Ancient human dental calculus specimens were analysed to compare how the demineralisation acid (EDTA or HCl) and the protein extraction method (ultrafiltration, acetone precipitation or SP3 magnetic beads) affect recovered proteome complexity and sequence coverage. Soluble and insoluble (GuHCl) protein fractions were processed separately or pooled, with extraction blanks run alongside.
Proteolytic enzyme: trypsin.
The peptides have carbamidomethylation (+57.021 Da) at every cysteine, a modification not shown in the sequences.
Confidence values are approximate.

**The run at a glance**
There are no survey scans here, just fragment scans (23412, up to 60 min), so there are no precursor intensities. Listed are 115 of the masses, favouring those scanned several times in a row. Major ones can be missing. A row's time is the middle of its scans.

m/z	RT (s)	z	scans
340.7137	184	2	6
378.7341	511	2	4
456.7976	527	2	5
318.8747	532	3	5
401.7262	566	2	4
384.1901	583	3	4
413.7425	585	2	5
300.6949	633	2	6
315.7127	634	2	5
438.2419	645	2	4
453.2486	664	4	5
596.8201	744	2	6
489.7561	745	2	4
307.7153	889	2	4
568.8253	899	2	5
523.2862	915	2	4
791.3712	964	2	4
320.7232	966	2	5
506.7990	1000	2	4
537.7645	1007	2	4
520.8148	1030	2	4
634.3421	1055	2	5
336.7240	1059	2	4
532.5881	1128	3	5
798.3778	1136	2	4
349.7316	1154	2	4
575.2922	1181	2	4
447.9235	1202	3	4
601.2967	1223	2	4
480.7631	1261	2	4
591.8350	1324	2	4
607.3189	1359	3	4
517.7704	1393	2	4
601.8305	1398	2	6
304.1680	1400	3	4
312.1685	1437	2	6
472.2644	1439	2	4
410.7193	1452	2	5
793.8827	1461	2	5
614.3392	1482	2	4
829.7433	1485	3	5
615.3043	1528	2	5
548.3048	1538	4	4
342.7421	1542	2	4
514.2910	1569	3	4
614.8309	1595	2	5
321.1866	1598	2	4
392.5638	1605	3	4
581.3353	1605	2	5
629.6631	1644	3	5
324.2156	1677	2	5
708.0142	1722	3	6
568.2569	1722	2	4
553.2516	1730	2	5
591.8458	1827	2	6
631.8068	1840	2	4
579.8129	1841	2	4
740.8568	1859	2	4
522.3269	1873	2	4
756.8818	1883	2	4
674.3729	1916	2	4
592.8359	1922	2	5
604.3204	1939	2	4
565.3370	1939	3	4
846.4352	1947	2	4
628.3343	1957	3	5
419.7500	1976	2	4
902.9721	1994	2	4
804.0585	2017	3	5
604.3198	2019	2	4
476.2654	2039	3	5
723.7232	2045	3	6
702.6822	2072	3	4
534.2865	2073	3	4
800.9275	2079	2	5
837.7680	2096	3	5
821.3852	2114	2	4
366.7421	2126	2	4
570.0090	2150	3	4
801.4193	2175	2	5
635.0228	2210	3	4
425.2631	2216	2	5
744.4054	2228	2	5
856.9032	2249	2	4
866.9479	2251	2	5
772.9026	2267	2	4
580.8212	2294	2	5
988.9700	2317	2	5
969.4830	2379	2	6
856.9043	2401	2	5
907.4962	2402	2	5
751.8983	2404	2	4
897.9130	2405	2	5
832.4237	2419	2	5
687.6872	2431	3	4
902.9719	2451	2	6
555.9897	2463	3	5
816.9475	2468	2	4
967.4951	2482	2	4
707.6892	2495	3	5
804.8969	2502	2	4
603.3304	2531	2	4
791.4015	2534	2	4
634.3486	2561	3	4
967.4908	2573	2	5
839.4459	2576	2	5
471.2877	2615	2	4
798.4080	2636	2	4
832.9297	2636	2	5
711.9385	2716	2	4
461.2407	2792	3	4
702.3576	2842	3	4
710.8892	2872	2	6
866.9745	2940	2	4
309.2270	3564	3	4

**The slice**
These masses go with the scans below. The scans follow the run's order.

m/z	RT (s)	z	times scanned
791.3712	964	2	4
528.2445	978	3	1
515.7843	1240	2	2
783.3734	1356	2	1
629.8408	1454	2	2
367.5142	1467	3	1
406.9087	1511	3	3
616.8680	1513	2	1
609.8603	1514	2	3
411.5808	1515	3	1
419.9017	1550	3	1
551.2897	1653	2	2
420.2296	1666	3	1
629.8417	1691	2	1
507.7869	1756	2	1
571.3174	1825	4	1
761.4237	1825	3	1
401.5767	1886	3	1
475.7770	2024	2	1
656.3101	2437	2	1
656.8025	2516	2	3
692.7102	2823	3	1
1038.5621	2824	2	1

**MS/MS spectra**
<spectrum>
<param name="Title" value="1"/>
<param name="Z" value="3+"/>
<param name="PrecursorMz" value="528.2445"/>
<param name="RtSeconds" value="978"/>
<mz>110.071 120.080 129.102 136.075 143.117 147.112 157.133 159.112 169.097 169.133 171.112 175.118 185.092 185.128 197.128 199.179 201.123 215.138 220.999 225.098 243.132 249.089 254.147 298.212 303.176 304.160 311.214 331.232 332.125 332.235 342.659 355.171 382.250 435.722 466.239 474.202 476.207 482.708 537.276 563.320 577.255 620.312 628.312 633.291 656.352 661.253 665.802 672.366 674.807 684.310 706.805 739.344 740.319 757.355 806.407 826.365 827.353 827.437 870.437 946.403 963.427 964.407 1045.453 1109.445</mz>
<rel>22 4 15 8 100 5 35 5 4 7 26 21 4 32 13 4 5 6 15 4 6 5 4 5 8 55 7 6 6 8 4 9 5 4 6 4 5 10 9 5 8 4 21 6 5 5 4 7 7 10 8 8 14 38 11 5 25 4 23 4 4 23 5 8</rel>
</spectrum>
Possible peptides:
- GIM(ox)TTVHSYTGDQ(deam)R: 0.99
Annotated peaks: 110.071 imm. H; 136.075 imm. Y; 143.117 a2; 171.112 b2; 175.118 y1; 201.123 TV internal; 225.098 HS internal; 249.089 M(ox)T internal; 254.147 b3-CH4SO; 304.160 y2; 476.207 y4; 482.708 y8²⁺; 577.255 y5; 633.291 y11²⁺; 674.807 y12-CH4SO²⁺; 706.805 y12²⁺; 740.319 y6; 827.353 y7; 946.403 y8-H2O; 964.407 y8

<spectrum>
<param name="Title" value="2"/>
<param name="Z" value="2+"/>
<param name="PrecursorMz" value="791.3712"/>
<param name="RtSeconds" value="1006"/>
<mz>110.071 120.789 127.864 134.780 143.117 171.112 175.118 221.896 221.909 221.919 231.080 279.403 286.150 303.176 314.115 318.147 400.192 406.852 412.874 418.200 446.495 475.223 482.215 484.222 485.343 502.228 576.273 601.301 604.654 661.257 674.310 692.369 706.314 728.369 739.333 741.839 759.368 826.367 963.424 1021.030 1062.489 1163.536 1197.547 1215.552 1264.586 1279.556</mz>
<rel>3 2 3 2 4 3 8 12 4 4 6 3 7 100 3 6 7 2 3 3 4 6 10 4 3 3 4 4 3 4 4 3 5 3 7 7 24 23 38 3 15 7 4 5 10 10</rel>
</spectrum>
Relative to scan 1, this peptide measures about 0.98 Da lighter. Recurring here: scan 1's b2 and y1. Shifted by that mass: scan 1's y2 to 303.176, y4 to 475.223, y5 to 576.273, y6 to 739.333, y7 to 826.367.
Possible peptides:
- GIM(ox)TTVHSYTGDQR: 0.99
Annotated peaks: 110.071 imm. H; 143.117 a2; 171.112 b2; 175.118 y1; 286.150 y2-NH3; 303.176 y2; 318.147 b3; 400.192 y3-H2O; 418.200 y3; 475.223 y4; 482.215 y8²⁺; 502.228 b5-H2O; 576.273 y5; 601.301 b6-H2O; 674.310 y12-CH4SO²⁺; 692.369 b7-CH4SO; 706.314 y12²⁺; 739.333 y6; 759.368 precursor-CH4SO²⁺; 826.367 y7; 963.424 y8; 1062.489 y9; 1163.536 y10; 1215.552 b12-CH4SO; 1264.586 y11; 1279.556 b12

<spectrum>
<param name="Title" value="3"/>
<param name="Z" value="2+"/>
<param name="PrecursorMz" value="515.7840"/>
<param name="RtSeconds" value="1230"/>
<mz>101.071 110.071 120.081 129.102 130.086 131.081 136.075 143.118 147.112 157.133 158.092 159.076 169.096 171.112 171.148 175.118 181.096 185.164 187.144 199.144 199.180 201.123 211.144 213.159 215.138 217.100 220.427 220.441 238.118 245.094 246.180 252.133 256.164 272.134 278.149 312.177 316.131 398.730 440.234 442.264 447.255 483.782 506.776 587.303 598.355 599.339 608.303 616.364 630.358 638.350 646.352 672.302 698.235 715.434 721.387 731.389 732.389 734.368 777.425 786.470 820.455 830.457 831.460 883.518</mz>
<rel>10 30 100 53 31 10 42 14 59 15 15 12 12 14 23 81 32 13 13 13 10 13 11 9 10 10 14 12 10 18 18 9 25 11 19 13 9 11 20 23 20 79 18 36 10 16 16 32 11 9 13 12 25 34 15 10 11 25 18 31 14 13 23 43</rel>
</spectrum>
Possible peptides:
- M(ox)PAVQELVK: 0.99
Annotated peaks: 101.071 imm. Q; 129.102 y1-H2O; 130.086 y1-NH3; 147.112 y1; 181.096 b2-CH4SO; 217.100 a2; 245.094 b2; 246.180 y2; 252.133 b3-CH4SO; 316.131 b3; 442.264 y8²⁺; 483.782 precursor-CH4SO²⁺; 506.776 precursor-H2O²⁺; 598.355 y5-H2O; 599.339 y5-NH3; 608.303 b6-CH4SO; 616.364 y5; 638.350 PAVQEL internal; 672.302 b6; 715.434 y6; 721.387 b7-CH4SO; 786.470 y7; 820.455 b8-CH4SO; 883.518 y8

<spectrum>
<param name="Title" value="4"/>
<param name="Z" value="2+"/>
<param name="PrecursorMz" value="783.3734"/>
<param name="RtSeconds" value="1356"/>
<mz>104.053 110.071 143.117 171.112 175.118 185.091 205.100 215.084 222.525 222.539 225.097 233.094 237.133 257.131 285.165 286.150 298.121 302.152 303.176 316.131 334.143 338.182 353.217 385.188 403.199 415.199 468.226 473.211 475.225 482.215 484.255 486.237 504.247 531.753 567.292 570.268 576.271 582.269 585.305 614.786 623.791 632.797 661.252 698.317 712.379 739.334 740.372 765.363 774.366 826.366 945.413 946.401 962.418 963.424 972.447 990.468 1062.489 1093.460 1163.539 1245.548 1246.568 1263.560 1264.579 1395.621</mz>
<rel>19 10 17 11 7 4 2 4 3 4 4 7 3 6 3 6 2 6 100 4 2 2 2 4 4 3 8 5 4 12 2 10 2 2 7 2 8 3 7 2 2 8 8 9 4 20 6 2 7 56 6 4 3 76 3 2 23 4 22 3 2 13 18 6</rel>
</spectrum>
Against scan 2, the neutral mass is about 16.00 Da lighter. Recurring here: scan 2's y5, y6, y7, y8, y8²⁺, y9, y10 and y11. Moved by the same mass, divided by the ion's charge: scan 2's b3 to 302.152, b12 to 1263.560, y12²⁺ to 698.317.
Possible peptides:
- GIMTTVHSYTGDQR: 0.99
Annotated peaks: 104.053 imm. M; 110.071 imm. H; 143.117 a2; 171.112 b2; 175.118 y1; 205.100 MT-CO internal; 215.084 MT-H2O internal; 225.097 HS internal; 233.094 MT internal; 237.133 VH internal; 285.165 y2-H2O; 286.150 y2-NH3; 302.152 b3; 303.176 y2; 316.131 MTT-H2O internal; 334.143 MTT internal; 338.182 TVH internal; 385.188 b4-H2O; 403.199 b4; 473.211 y8-H2O²⁺; 475.225 y4; 482.215 y8²⁺; 486.237 b5-H2O; 504.247 b5; 531.753 y9²⁺; 576.271 y5; 582.269 y10²⁺; 585.305 b6-H2O; 623.791 y11-H2O²⁺; 632.797 y11²⁺; 698.317 y12²⁺; 712.379 a7; 739.334 y6; 740.372 b7; 774.366 precursor-H2O²⁺; 826.366 y7; 945.413 y8-H2O; 946.401 y8-NH3; 963.424 y8; 990.468 b9; 1062.489 y9; 1163.539 y10; 1245.548 b12-H2O; 1246.568 y11-H2O; 1263.560 b12; 1264.579 y11; 1395.621 y12

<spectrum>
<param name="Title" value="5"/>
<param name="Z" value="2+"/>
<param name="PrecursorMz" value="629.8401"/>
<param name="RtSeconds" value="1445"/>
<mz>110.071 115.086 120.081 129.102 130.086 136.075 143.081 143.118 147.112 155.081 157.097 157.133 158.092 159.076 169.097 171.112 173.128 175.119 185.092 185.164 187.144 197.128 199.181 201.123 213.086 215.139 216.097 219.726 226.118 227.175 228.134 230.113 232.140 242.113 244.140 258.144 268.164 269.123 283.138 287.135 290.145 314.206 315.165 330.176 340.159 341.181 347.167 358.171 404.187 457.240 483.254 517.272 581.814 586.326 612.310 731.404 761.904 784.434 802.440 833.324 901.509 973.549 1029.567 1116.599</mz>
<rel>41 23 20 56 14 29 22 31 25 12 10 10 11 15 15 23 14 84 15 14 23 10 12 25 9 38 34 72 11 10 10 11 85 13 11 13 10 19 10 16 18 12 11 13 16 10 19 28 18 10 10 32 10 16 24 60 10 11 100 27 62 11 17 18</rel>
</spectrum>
Possible peptides:
- AASGAVATIINN(deam)R: 0.98
Annotated peaks: 115.086 a2; 143.081 b2; 158.092 y1-NH3; 175.119 y1; 216.097 ASG internal; 228.134 GAV internal; 230.113 b3; 269.123 b4-H2O; 287.135 b4; 290.145 y2; 315.165 SGAV internal; 330.176 a5; 340.159 b5-H2O; 358.171 b5; 404.187 y3; 457.240 b6; 517.272 y4; 731.404 y6; 784.434 y7-H2O; 802.440 y7; 901.509 y8; 1029.567 y10; 1116.599 y11

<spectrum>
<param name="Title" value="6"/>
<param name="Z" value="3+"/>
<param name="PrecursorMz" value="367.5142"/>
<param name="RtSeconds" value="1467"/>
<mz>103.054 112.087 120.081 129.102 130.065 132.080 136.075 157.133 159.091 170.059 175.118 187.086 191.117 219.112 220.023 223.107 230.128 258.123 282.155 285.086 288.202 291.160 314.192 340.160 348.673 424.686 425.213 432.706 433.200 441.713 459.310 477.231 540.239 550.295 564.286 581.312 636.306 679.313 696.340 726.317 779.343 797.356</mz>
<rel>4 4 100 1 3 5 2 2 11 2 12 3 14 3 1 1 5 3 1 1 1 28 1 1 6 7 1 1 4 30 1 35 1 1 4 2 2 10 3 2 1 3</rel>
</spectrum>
Possible peptides:
- FAWDSYRR: 0.99
Annotated peaks: 112.087 imm. R-NH3; 120.081 imm. F; 136.075 imm. Y; 159.091 imm. W; 175.118 y1; 191.117 a2; 219.112 b2; 230.128 AW-CO internal; 258.123 AW internal; 282.155 y4-H2O²⁺; 291.160 y4²⁺; 314.192 y2-NH3; 340.160 y5-NH3²⁺; 348.673 y5²⁺; 432.706 y6-H2O²⁺; 433.200 y6-NH3²⁺; 441.713 y6²⁺; 477.231 y7²⁺; 564.286 y4-NH3; 581.312 y4; 679.313 y5-NH3; 696.340 y5

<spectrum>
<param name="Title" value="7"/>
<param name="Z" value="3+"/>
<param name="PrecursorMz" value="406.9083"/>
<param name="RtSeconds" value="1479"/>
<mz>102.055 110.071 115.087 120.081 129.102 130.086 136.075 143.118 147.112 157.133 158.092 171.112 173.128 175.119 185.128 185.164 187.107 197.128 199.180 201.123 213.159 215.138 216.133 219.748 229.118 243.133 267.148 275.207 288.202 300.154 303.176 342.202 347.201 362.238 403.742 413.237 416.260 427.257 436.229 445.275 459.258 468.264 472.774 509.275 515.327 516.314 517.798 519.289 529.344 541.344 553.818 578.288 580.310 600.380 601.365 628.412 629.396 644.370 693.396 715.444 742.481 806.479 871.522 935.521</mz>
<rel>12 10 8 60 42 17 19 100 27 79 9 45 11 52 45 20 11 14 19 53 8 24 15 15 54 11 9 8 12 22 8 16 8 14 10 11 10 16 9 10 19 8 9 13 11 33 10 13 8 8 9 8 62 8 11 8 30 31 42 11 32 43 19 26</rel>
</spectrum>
Possible peptides:
- LAVELLAM(ox)SKK: 0.65
- IAVELLAM(ox)SKK: 0.35
Annotated peaks, assuming the first: 102.055 imm. E; 129.102 y1-H2O; 130.086 y1-NH3; 147.112 y1; 157.133 a2; 185.128 b2; 275.207 y2; 300.154 AVE internal; 342.202 VEL internal; 347.201 y6²⁺; 362.238 y3; 403.742 y7²⁺; 413.237 b4; 427.257 ELLA internal; 445.275 y4-CH4SO; 459.258 y8-H2O²⁺; 468.264 y8²⁺; 509.275 y4; 516.314 y5-CH4SO; 517.798 y9²⁺; 580.310 y5; 629.396 y6-CH4SO; 693.396 y6; 742.481 y7-CH4SO; 806.479 y7; 871.522 y8-CH4SO; 935.521 y8

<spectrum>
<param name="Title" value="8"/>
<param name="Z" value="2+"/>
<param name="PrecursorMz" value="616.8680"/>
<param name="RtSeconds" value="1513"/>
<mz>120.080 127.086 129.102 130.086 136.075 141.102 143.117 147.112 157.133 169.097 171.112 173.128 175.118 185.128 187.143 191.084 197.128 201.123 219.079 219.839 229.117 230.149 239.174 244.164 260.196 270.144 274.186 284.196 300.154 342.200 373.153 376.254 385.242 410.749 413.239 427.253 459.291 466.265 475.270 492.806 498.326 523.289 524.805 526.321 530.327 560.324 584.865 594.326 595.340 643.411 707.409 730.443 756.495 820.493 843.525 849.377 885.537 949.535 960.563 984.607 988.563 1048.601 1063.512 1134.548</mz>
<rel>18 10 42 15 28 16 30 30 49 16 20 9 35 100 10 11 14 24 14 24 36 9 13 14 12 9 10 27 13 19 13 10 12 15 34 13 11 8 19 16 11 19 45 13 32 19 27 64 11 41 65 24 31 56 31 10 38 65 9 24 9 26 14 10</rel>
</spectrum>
Possible peptides:
- LAVELLAM(ox)SK(me)K: 0.75
- IAVELLAM(ox)SK(me)K: 0.15
Annotated peaks, assuming the first: 129.102 y1-H2O; 130.086 y1-NH3; 143.117 AV-CO internal; 147.112 y1; 157.133 a2; 171.112 AV internal; 185.128 b2; 191.084 AM(ox)-CO internal; 201.123 VE-CO internal; 219.079 AM(ox) internal; 229.117 VE internal; 230.149 SK(me) internal; 284.196 b3; 300.154 AVE internal; 342.200 VEL internal; 376.254 y3; 385.242 a4; 410.749 y7²⁺; 413.239 b4; 427.253 ELLA internal; 459.291 y4-CH4SO; 466.265 y8-H2O²⁺; 475.270 y8²⁺; 492.806 y9-CH4SO²⁺; 498.326 a5; 523.289 y4; 524.805 y9²⁺; 526.321 b5; 530.327 y5-CH4SO; 560.324 y10²⁺; 584.865 precursor-CH4SO²⁺; 594.326 y5; 643.411 y6-CH4SO; 707.409 y6; 756.495 y7-CH4SO; 820.493 y7; 885.537 y8-CH4SO; 949.535 y8; 984.607 y9-CH4SO; 1048.601 y9

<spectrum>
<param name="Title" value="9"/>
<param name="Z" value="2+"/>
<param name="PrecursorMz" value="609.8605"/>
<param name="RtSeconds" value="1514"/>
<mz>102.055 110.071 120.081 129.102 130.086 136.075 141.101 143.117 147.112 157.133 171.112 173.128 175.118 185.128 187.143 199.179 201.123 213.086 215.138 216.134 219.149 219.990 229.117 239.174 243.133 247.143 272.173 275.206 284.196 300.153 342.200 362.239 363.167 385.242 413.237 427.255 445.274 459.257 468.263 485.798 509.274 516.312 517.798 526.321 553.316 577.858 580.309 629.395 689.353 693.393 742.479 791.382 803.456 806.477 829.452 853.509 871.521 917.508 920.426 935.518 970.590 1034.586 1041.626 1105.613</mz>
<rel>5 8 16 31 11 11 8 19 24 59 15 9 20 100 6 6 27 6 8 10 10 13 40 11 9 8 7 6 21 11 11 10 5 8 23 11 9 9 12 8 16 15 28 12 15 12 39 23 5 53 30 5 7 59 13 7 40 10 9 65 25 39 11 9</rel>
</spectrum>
Possible peptides:
- LAVELLAM(ox)SKK: 0.65
- IAVELLAM(ox)SKK: 0.35
Annotated peaks, assuming the first: 102.055 imm. E; 129.102 y1-H2O; 130.086 y1-NH3; 143.117 AV-CO internal; 147.112 y1; 157.133 a2; 171.112 AV internal; 185.128 b2; 201.123 VE-CO internal; 215.138 EL-CO internal; 216.134 SK internal; 229.117 VE internal; 243.133 EL internal; 275.206 y2; 284.196 b3; 300.153 AVE internal; 342.200 VEL internal; 362.239 y3; 363.167 M(ox)SK internal; 385.242 a4; 413.237 b4; 427.255 ELLA internal; 445.274 y4-CH4SO; 459.257 y8-H2O²⁺; 468.263 y8²⁺; 485.798 y9-CH4SO²⁺; 509.274 y4; 516.312 y5-CH4SO; 517.798 y9²⁺; 526.321 b5; 553.316 y10²⁺; 577.858 precursor-CH4SO²⁺; 580.309 y5; 629.395 y6-CH4SO; 693.393 y6; 742.479 y7-CH4SO; 806.477 y7; 871.521 y8-CH4SO; 917.508 y8-H2O; 935.518 y8; 970.590 y9-CH4SO; 1034.586 y9; 1041.626 y10-CH4SO

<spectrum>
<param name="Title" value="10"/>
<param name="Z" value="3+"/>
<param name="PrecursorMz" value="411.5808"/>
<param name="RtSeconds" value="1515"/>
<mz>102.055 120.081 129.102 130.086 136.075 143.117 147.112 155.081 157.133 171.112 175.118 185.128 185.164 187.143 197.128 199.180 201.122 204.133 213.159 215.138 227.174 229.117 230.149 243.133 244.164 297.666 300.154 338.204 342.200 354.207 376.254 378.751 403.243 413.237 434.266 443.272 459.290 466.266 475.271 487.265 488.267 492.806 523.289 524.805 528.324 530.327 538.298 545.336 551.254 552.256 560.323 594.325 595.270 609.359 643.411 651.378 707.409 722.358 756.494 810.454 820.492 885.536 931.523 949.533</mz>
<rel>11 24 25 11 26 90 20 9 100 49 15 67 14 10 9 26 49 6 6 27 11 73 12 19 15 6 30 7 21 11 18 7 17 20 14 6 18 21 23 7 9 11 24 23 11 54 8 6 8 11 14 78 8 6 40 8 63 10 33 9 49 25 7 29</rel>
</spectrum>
Possible peptides:
- LAVELLAM(ox)SK(me)K: 0.75
- IAVELLAM(ox)SK(me)K: 0.15
Annotated peaks, assuming the first: 102.055 imm. E; 129.102 y1-H2O; 130.086 y1-NH3; 147.112 y1; 157.133 a2; 185.128 b2; 297.666 y5²⁺; 300.154 AVE internal; 342.200 VEL internal; 354.207 y6²⁺; 376.254 y3; 413.237 b4; 443.272 y8-CH4SO²⁺; 459.290 y4-CH4SO; 466.266 y8-H2O²⁺; 475.271 y8²⁺; 492.806 y9-CH4SO²⁺; 523.289 y4; 524.805 y9²⁺; 528.324 y10-CH4SO²⁺; 530.327 y5-CH4SO; 560.323 y10²⁺; 594.325 y5; 643.411 y6-CH4SO; 707.409 y6; 756.494 y7-CH4SO; 820.492 y7; 885.536 y8-CH4SO; 931.523 y8-H2O; 949.533 y8

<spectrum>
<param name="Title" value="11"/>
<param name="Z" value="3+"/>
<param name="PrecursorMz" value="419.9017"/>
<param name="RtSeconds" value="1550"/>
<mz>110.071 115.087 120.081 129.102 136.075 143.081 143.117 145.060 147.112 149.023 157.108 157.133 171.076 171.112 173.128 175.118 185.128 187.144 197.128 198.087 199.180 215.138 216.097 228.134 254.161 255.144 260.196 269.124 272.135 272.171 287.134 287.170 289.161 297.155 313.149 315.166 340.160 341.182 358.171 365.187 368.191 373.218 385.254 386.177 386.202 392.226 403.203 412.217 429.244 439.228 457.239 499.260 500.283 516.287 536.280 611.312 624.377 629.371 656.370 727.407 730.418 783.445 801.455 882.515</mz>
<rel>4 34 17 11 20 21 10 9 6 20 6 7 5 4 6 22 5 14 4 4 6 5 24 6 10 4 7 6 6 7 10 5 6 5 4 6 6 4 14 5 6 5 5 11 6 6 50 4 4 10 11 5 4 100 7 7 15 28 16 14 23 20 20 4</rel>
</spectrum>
Compared with scan 5, the neutral mass is about 0.98 Da lighter. The peaks in common include that scan's b2, b4, b5, b6 and y1. Moved by the same mass: that scan's y2 to 289.161, y3 to 403.203, y4 to 516.287, y6 to 730.418, y7 to 801.455.
Possible peptides:
- AASGAVATIINNR: 0.99
Annotated peaks: 115.087 a2; 143.081 b2; 143.117 AV-CO internal; 145.060 SG internal; 157.108 y1-H2O; 171.112 AV internal; 175.118 y1; 187.144 TI-CO internal; 197.128 TI-H2O internal; 198.087 ASG-H2O internal; 215.138 TI internal; 216.097 ASG internal; 228.134 IN internal; 269.124 b4-H2O; 272.135 y2-NH3; 287.134 b4; 289.161 y2; 315.166 SGAV internal; 340.160 b5-H2O; 358.171 b5; 386.177 y3-NH3; 392.226 y7-H2O²⁺; 403.203 y3; 429.244 a6; 439.228 b6-H2O; 457.239 b6; 499.260 y4-NH3; 516.287 y4; 611.312 b8-H2O; 629.371 y5; 730.418 y6; 783.445 y7-H2O; 801.455 y7; 882.515 y8-H2O

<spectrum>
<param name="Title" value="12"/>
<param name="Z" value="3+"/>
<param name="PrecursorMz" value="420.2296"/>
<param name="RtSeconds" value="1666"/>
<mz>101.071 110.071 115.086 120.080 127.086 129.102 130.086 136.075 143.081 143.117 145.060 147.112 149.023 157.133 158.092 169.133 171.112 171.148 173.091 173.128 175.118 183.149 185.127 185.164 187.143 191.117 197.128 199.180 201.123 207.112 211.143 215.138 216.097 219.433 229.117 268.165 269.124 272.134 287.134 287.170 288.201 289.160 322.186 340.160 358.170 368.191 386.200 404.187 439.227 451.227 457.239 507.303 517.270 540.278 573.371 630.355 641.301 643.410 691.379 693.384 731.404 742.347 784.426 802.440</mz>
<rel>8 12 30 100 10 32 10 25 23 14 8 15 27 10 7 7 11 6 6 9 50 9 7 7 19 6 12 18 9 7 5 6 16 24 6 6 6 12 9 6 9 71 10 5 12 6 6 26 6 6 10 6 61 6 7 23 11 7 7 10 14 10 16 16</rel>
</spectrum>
Same neutral mass as scan 5, in a different charge state, but 4 min later. A modification may sit on another residue here, which would move the fragments between the two sites. Shared peaks include that scan's b4, b5, b6, y1, y3, y4, y6 and y7.
Possible peptides:
- AASGAVATIIN(deam)NR: 0.98
Annotated peaks: 115.086 a2; 143.081 b2; 143.117 AV-CO internal; 145.060 SG internal; 158.092 y1-NH3; 171.112 AV internal; 173.091 AT internal; 175.118 y1; 187.143 TI-CO internal; 197.128 TI-H2O internal; 201.123 IN(deam)-CO internal; 215.138 TI internal; 216.097 ASG internal; 229.117 IN(deam) internal; 269.124 b4-H2O; 272.134 y2-NH3; 287.134 b4; 289.160 y2; 340.160 b5-H2O; 358.170 b5; 404.187 y3; 439.227 b6-H2O; 457.239 b6; 517.270 y4; 630.355 y5; 731.404 y6; 784.426 y7-H2O; 802.440 y7

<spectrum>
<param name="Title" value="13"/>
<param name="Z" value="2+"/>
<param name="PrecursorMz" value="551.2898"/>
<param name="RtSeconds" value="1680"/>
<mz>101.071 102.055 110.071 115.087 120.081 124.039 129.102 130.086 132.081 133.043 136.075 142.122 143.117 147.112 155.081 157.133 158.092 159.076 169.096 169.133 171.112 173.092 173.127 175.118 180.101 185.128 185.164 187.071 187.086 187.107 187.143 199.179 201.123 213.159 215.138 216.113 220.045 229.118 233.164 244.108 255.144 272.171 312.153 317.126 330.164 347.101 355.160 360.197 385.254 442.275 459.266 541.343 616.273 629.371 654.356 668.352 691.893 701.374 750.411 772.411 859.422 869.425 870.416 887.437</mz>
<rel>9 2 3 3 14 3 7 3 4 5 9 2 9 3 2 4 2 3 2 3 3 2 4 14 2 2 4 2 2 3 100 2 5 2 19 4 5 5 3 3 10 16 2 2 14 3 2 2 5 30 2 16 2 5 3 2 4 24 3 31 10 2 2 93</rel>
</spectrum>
Possible peptides:
- TLDACVGIPR: 0.99
Annotated peaks: 133.043 imm. C(cam); 143.117 GI-CO internal; 158.092 y1-NH3; 159.076 DA-CO internal; 171.112 GI internal; 175.118 y1; 187.071 DA internal; 187.143 a2; 201.123 LD-CO internal; 215.138 b2; 229.118 LD internal; 255.144 y2-NH3; 272.171 y2; 312.153 b3-H2O; 317.126 CVG internal; 330.164 b3; 347.101 DAC internal; 385.254 y3; 442.275 y4; 541.343 y5; 701.374 y6; 772.411 y7; 869.425 y8-H2O; 870.416 y8-NH3; 887.437 y8

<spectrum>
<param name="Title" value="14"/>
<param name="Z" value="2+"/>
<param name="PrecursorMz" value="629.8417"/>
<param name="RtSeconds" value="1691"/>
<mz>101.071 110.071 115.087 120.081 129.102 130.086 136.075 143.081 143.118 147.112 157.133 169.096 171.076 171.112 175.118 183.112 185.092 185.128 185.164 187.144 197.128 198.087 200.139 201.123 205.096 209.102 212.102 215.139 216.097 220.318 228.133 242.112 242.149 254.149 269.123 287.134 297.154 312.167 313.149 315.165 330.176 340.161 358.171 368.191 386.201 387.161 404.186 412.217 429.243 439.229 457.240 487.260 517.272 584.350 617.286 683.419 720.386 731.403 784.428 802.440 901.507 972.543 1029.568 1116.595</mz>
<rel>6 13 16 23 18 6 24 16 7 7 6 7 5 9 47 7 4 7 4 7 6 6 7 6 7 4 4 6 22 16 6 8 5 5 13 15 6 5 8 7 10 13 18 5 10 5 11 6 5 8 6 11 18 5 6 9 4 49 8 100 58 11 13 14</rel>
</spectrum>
Same neutral mass as scan 12, at another charge and at about the same time. A modification may sit on another residue here, which would move the fragments between the two sites. Shared peaks include that scan's b4, b5, b6, y1, y3, y4, y6 and y7.
Possible peptides:
- AASGAVATIINN(deam)R: 0.95
Annotated peaks: 115.087 a2; 143.081 b2; 143.118 AV-CO internal; 171.112 AV internal; 175.118 y1; 187.144 TI-CO internal; 197.128 TI-H2O internal; 198.087 ASG-H2O internal; 200.139 IN-CO internal; 212.102 b3-H2O; 215.139 TI internal; 216.097 ASG internal; 228.133 IN internal; 242.149 AVA internal; 269.123 b4-H2O; 287.134 b4; 315.165 SGAV internal; 330.176 a5; 340.161 b5-H2O; 358.171 b5; 387.161 y3-NH3; 404.186 y3; 429.243 a6; 439.229 b6-H2O; 457.240 b6; 517.272 y4; 731.403 y6; 784.428 y7-H2O; 802.440 y7; 901.507 y8; 972.543 y9; 1029.568 y10; 1116.595 y11

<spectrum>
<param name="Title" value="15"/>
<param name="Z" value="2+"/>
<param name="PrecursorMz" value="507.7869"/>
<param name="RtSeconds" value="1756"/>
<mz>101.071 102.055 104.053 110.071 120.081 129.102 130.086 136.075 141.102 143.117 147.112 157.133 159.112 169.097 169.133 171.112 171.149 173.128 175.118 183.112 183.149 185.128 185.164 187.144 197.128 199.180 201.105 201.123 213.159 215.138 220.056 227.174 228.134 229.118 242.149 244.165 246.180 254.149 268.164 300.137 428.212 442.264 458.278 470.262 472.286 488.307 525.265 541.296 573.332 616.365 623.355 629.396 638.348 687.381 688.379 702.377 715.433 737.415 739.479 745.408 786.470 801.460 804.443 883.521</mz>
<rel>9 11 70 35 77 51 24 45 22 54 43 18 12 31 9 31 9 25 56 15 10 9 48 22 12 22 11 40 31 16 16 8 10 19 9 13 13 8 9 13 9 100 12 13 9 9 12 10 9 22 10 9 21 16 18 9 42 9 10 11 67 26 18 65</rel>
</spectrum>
Compared with scan 3, this peptide measures about 15.99 Da lighter. Shared peaks include scan 3's y1, y2, y5, y6, y7, y8 and y8²⁺. Moved by the same mass: that scan's b3 to 300.137.
Possible peptides:
- MPAVQELVK: 0.99
Annotated peaks: 101.071 imm. Q; 102.055 imm. E; 104.053 imm. M; 129.102 y1-H2O; 130.086 y1-NH3; 147.112 y1; 201.105 a2; 246.180 y2; 268.164 PAV internal; 300.137 b3; 428.212 AVQE internal; 442.264 y8²⁺; 470.262 VQEL internal; 488.307 y4; 525.265 PAVQE internal; 616.365 y5; 638.348 PAVQEL internal; 715.433 y6; 786.470 y7; 883.521 y8

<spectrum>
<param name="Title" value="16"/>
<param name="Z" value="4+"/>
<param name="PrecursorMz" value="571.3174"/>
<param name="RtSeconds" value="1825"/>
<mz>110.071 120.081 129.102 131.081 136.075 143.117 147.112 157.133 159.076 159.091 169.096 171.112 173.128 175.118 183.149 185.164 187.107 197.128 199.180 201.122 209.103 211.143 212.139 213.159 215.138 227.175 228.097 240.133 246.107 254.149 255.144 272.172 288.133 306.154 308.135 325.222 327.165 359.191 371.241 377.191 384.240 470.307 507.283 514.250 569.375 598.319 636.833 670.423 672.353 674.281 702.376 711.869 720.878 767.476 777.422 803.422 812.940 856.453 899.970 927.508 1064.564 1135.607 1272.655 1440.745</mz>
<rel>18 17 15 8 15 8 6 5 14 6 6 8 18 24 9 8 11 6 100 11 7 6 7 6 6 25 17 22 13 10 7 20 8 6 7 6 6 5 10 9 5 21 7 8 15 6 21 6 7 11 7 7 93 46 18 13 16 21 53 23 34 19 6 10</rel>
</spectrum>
Possible peptides:
- LLGTVSSALPAHAHCPTVVVPR: 0.99
Annotated peaks: 110.071 imm. H; 131.081 GT-CO internal; 143.117 LG-CO internal; 159.076 GT internal; 169.096 PA internal; 171.112 LG internal; 173.128 TV-CO internal; 175.118 y1; 183.149 LP-CO internal; 187.107 VS internal; 197.128 VP internal; 199.180 a2; 201.122 TV internal; 209.103 AH internal; 211.143 LP internal; 227.175 b2; 228.097 SSA-H2O internal; 246.107 SSA internal; 255.144 y2-NH3; 272.172 y2; 306.154 PAH internal; 359.191 SSAL internal; 371.241 y3; 377.191 PAHA internal; 384.240 y7²⁺; 470.307 y4; 514.250 PAHAH internal; 569.375 y5; 636.833 y11²⁺; 670.423 y6; 672.353 y12²⁺; 674.281 PAHAHC internal; 711.869 y13-H2O²⁺; 720.878 y13²⁺; 767.476 y7; 777.422 y14²⁺; 812.940 y15²⁺; 856.453 y16²⁺; 899.970 y17²⁺; 927.508 y8; 1064.564 y9; 1135.607 y10; 1272.655 y11; 1440.745 y13

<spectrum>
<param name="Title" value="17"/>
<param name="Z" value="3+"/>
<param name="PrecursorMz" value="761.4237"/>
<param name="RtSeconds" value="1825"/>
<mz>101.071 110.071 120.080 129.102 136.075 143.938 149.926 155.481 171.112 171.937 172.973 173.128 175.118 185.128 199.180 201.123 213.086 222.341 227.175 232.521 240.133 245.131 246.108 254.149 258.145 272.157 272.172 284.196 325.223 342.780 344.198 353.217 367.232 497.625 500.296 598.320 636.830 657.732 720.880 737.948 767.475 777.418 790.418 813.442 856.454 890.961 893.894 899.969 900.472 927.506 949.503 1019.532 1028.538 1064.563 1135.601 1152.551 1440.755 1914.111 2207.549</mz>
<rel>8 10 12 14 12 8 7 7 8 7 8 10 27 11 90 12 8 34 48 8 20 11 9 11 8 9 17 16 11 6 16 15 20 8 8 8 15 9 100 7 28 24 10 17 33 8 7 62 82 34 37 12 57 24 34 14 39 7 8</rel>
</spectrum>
The same neutral mass as scan 16, at another charge and at about the same time. Shared peaks include scan 16's y9, y10, y11²⁺, y13, y13²⁺, y14²⁺, y16²⁺ and y17²⁺.
Possible peptides:
- LLGTVSSALPAHAHCPTVVVPR: 0.99
Annotated peaks: 110.071 imm. H; 171.112 LG internal; 173.128 TV-CO internal; 175.118 y1; 185.128 AL internal; 199.180 a2; 201.123 TV internal; 227.175 b2; 240.133 GTV-H2O internal; 246.108 SSA internal; 254.149 LGT-H2O internal; 258.145 GTV internal; 272.157 LGT internal; 272.172 y2; 284.196 b3; 353.217 ALPA internal; 367.232 b4-H2O; 636.830 y11²⁺; 720.880 y13²⁺; 767.475 y7; 777.418 y14²⁺; 856.454 y16²⁺; 890.961 y17-H2O²⁺; 899.969 y17²⁺; 900.472 y17²⁺+i; 927.506 y8; 949.503 y18²⁺; 1019.532 y20-H2O²⁺; 1028.538 y20²⁺; 1064.563 y9; 1135.601 y10; 1440.755 y13

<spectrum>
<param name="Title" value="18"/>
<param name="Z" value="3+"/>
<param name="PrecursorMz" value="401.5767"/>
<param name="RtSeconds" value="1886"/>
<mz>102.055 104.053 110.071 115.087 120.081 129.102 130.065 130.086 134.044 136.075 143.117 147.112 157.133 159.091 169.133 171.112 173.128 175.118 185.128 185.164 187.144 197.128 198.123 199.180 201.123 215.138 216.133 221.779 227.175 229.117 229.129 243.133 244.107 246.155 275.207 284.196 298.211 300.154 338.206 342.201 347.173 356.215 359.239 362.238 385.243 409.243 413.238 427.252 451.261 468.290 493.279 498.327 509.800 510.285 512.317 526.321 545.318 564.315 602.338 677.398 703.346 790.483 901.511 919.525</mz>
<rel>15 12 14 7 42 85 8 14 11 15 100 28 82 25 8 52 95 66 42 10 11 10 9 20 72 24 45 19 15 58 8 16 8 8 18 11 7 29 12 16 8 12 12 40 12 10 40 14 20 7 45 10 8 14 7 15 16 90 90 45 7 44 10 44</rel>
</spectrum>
Possible peptides:
- LAVELLAMSKK: 0.65
- IAVELLAMSKK: 0.35
Annotated peaks, assuming the first: 102.055 imm. E; 104.053 imm. M; 129.102 y1-H2O; 130.086 y1-NH3; 147.112 y1; 157.133 a2; 185.128 b2; 275.207 y2; 284.196 b3; 298.211 LLA internal; 300.154 AVE internal; 338.206 ELL-H2O internal; 342.201 VEL internal; 347.173 MSK internal; 356.215 ELL internal; 362.238 y3; 385.243 a4; 413.238 b4; 427.252 ELLA internal; 451.261 y8-H2O²⁺; 493.279 y4; 498.327 a5; 509.800 y9²⁺; 526.321 b5; 545.318 y10²⁺; 564.315 y5; 677.398 y6; 790.483 y7; 901.511 y8-H2O; 919.525 y8

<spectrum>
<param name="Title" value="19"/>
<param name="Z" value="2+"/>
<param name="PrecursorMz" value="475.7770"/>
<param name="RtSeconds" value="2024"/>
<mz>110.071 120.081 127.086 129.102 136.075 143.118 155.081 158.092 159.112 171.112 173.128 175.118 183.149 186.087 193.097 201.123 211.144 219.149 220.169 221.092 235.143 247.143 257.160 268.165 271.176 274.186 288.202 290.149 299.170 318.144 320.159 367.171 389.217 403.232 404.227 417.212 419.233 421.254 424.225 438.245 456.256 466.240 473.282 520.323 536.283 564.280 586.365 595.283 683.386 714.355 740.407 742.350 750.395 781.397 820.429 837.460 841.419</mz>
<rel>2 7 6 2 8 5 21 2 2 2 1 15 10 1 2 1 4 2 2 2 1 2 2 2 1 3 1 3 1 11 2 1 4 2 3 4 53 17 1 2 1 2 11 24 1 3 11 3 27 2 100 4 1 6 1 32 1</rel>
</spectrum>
Possible peptides:
- IPGYVFVR: 0.99
Annotated peaks: 120.081 imm. F; 127.086 PG-CO internal; 136.075 imm. Y; 155.081 PG internal; 158.092 y1-NH3; 175.118 y1; 183.149 a2; 193.097 GY-CO internal; 211.144 b2; 219.149 VF-CO internal; 221.092 GY internal; 247.143 VF internal; 257.160 y2-NH3; 268.165 b3; 274.186 y2; 318.144 PGY internal; 320.159 GYV internal; 404.227 y3-NH3; 417.212 PGYV internal; 419.233 y7²⁺; 421.254 y3; 520.323 y4; 564.280 PGYVF internal; 683.386 y5; 740.407 y6; 820.429 y7-NH3; 837.460 y7
Another precursor seems to contribute: AGTHVEFVLGQIR/3 at m/z 476.26, with 288.202 y2; 367.171 b4; 466.240 b5; 473.282 y4; 586.365 y5; 595.283 b6; 742.350 b7; 841.419 b8

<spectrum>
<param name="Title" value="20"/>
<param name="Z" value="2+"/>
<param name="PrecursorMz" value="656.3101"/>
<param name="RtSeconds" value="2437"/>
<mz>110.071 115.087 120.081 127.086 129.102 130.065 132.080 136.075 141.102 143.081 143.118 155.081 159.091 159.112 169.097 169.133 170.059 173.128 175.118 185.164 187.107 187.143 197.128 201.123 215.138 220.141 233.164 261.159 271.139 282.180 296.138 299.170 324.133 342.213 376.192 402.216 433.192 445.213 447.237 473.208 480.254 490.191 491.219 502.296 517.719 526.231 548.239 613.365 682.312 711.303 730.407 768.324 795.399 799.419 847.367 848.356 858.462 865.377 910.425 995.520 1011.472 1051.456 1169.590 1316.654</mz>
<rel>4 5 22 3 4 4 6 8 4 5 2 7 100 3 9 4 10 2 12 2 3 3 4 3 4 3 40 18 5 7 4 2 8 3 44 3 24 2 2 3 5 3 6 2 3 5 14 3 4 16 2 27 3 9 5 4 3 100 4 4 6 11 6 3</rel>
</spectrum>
Possible peptides:
- FIWPGYGDNSR: 0.99
Annotated peaks: 120.081 imm. F; 127.086 PG-CO internal; 136.075 imm. Y; 155.081 PG internal; 159.091 imm. W; 175.118 y1; 233.164 a2; 261.159 b2; 376.192 y3; 433.192 y8²⁺; 447.237 b3; 473.208 y4-H2O; 490.191 PGYGD internal; 491.219 y4; 517.719 y9-NH3²⁺; 526.231 y9²⁺; 548.239 y5; 711.303 y6; 768.324 y7; 847.367 y8-H2O; 848.356 y8-NH3; 865.377 y8; 1051.456 y9

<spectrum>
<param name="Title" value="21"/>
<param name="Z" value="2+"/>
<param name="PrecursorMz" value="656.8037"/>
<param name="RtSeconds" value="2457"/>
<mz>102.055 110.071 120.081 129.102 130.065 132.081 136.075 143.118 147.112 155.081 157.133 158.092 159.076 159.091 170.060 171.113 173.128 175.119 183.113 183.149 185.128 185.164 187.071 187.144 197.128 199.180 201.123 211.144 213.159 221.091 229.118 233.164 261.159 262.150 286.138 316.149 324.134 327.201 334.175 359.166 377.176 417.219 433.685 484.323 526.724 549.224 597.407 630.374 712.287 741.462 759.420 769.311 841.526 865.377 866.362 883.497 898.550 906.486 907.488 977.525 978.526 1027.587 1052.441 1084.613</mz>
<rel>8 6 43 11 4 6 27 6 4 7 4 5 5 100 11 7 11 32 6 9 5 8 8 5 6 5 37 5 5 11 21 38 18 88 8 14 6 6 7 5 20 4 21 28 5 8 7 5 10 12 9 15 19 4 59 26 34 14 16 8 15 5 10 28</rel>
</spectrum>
Relative to scan 20, the neutral mass is about 0.99 Da heavier. Shared peaks include that scan's b2 and y1. Shifted by that mass: scan 20's y3 to 377.176, y5 to 549.224, y6 to 712.287, y7 to 769.311, y8 to 866.362.
Possible peptides:
- FIWPGYGDN(deam)SR: 0.99
Annotated peaks: 120.081 imm. F; 136.075 imm. Y; 155.081 PG internal; 158.092 y1-NH3; 159.091 imm. W; 175.119 y1; 221.091 GY internal; 233.164 a2; 261.159 b2; 262.150 y2; 359.166 y3-H2O; 377.176 y3; 433.685 y8²⁺; 526.724 y9²⁺; 549.224 y5; 712.287 y6; 769.311 y7; 866.362 y8; 1052.441 y9

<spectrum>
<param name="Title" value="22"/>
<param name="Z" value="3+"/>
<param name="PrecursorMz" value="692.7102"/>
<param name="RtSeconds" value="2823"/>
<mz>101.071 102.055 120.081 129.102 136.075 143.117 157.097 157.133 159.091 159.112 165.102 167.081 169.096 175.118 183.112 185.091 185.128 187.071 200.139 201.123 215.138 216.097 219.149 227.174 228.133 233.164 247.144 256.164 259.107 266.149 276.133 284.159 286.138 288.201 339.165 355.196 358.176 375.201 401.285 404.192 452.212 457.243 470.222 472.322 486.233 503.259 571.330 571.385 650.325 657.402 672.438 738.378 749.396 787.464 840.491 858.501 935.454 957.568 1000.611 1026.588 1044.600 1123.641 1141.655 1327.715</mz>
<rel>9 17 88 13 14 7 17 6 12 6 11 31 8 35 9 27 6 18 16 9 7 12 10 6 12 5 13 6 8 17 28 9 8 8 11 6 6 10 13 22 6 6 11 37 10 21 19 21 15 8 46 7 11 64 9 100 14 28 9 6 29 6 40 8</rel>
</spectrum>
Possible peptides:
- FQQVFVGEPSVADTVAILR: 0.99
Annotated peaks: 101.071 imm. Q; 102.055 imm. E; 120.081 imm. F; 129.102 VG-CO internal; 157.097 VG internal; 157.133 AI-CO internal; 167.081 PS-H2O internal; 175.118 y1; 183.112 TV-H2O internal; 185.091 PS internal; 185.128 AI internal; 187.071 GE internal; 200.139 QV-CO internal; 201.123 TV internal; 219.149 VF-CO internal; 227.174 IL internal; 228.133 QV internal; 247.144 VF internal; 259.107 b2-NH3; 266.149 PSV-H2O internal; 276.133 b2; 284.159 PSV internal; 286.138 VGE internal; 288.201 y2; 355.196 PSVA internal; 375.201 QVF internal; 401.285 y3; 404.192 b3; 470.222 PSVAD internal; 472.322 y4; 486.233 b4-NH3; 503.259 b4; 571.330 y11²⁺; 571.385 y5; 650.325 b5; 672.438 y6; 749.396 b6; 787.464 y7; 840.491 y8-H2O; 858.501 y8; 935.454 b8; 957.568 y9; 1026.588 y10-H2O; 1044.600 y10; 1123.641 y11-H2O; 1141.655 y11; 1327.715 y13

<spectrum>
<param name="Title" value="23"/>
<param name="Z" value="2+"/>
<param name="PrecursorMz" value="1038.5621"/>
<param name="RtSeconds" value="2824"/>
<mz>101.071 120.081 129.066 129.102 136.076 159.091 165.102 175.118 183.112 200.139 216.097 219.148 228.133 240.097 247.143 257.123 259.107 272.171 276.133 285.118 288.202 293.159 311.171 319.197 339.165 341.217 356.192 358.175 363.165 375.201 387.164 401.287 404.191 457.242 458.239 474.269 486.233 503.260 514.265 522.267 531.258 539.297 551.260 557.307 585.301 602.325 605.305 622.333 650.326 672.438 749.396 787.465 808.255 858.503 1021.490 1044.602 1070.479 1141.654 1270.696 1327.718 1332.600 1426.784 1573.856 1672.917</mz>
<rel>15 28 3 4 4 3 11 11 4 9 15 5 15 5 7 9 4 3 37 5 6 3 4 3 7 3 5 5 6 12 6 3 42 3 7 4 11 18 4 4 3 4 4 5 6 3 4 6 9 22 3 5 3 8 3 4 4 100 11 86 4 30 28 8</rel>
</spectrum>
Same neutral mass as scan 22, at another charge and at about the same time. Shared peaks include that scan's y2, y3, y6, y7, y8, y10, y11 and y13.
Possible peptides:
- FQQVFVGEPSVADTVAILR: 0.99
Annotated peaks: 101.071 imm. Q; 120.081 imm. F; 175.118 y1; 200.139 QV-CO internal; 219.148 VF-CO internal; 228.133 QV internal; 247.143 VF internal; 257.123 QQ internal; 259.107 b2-NH3; 276.133 b2; 288.202 y2; 356.192 QQV internal; 375.201 QVF internal; 387.164 b3-NH3; 401.287 y3; 404.191 b3; 474.269 QVFV internal; 486.233 b4-NH3; 503.260 b4; 622.333 a5; 650.326 b5; 672.438 y6; 749.396 b6; 787.465 y7; 858.503 y8; 1044.602 y10; 1141.654 y11; 1270.696 y12; 1327.718 y13; 1426.784 y14; 1573.856 y15; 1672.917 y16

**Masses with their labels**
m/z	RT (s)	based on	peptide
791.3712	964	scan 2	GIM(ox)TTVHSYTGDQR
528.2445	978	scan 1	GIM(ox)TTVHSYTGDQ(deam)R
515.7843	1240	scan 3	M(ox)PAVQELVK
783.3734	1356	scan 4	GIMTTVHSYTGDQR
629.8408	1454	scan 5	AASGAVATIINN(deam)R
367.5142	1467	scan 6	FAWDSYRR
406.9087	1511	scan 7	LAVELLAM(ox)SKK (I or L uncertain)
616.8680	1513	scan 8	LAVELLAM(ox)SK(me)K (I or L uncertain)
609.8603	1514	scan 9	LAVELLAM(ox)SKK (I or L uncertain)
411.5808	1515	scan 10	LAVELLAM(ox)SK(me)K (I or L uncertain)
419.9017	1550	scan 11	AASGAVATIINNR
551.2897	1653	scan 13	TLDACVGIPR
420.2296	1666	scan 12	AASGAVATIIN(deam)NR
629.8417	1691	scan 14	AASGAVATIINN(deam)R
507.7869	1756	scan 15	MPAVQELVK
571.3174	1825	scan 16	LLGTVSSALPAHAHCPTVVVPR
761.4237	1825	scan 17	LLGTVSSALPAHAHCPTVVVPR
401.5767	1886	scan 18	LAVELLAMSKK (I or L uncertain)
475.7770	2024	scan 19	IPGYVFVR
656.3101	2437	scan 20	FIWPGYGDNSR
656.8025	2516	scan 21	FIWPGYGDN(deam)SR
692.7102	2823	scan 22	FQQVFVGEPSVADTVAILR
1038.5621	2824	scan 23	FQQVFVGEPSVADTVAILR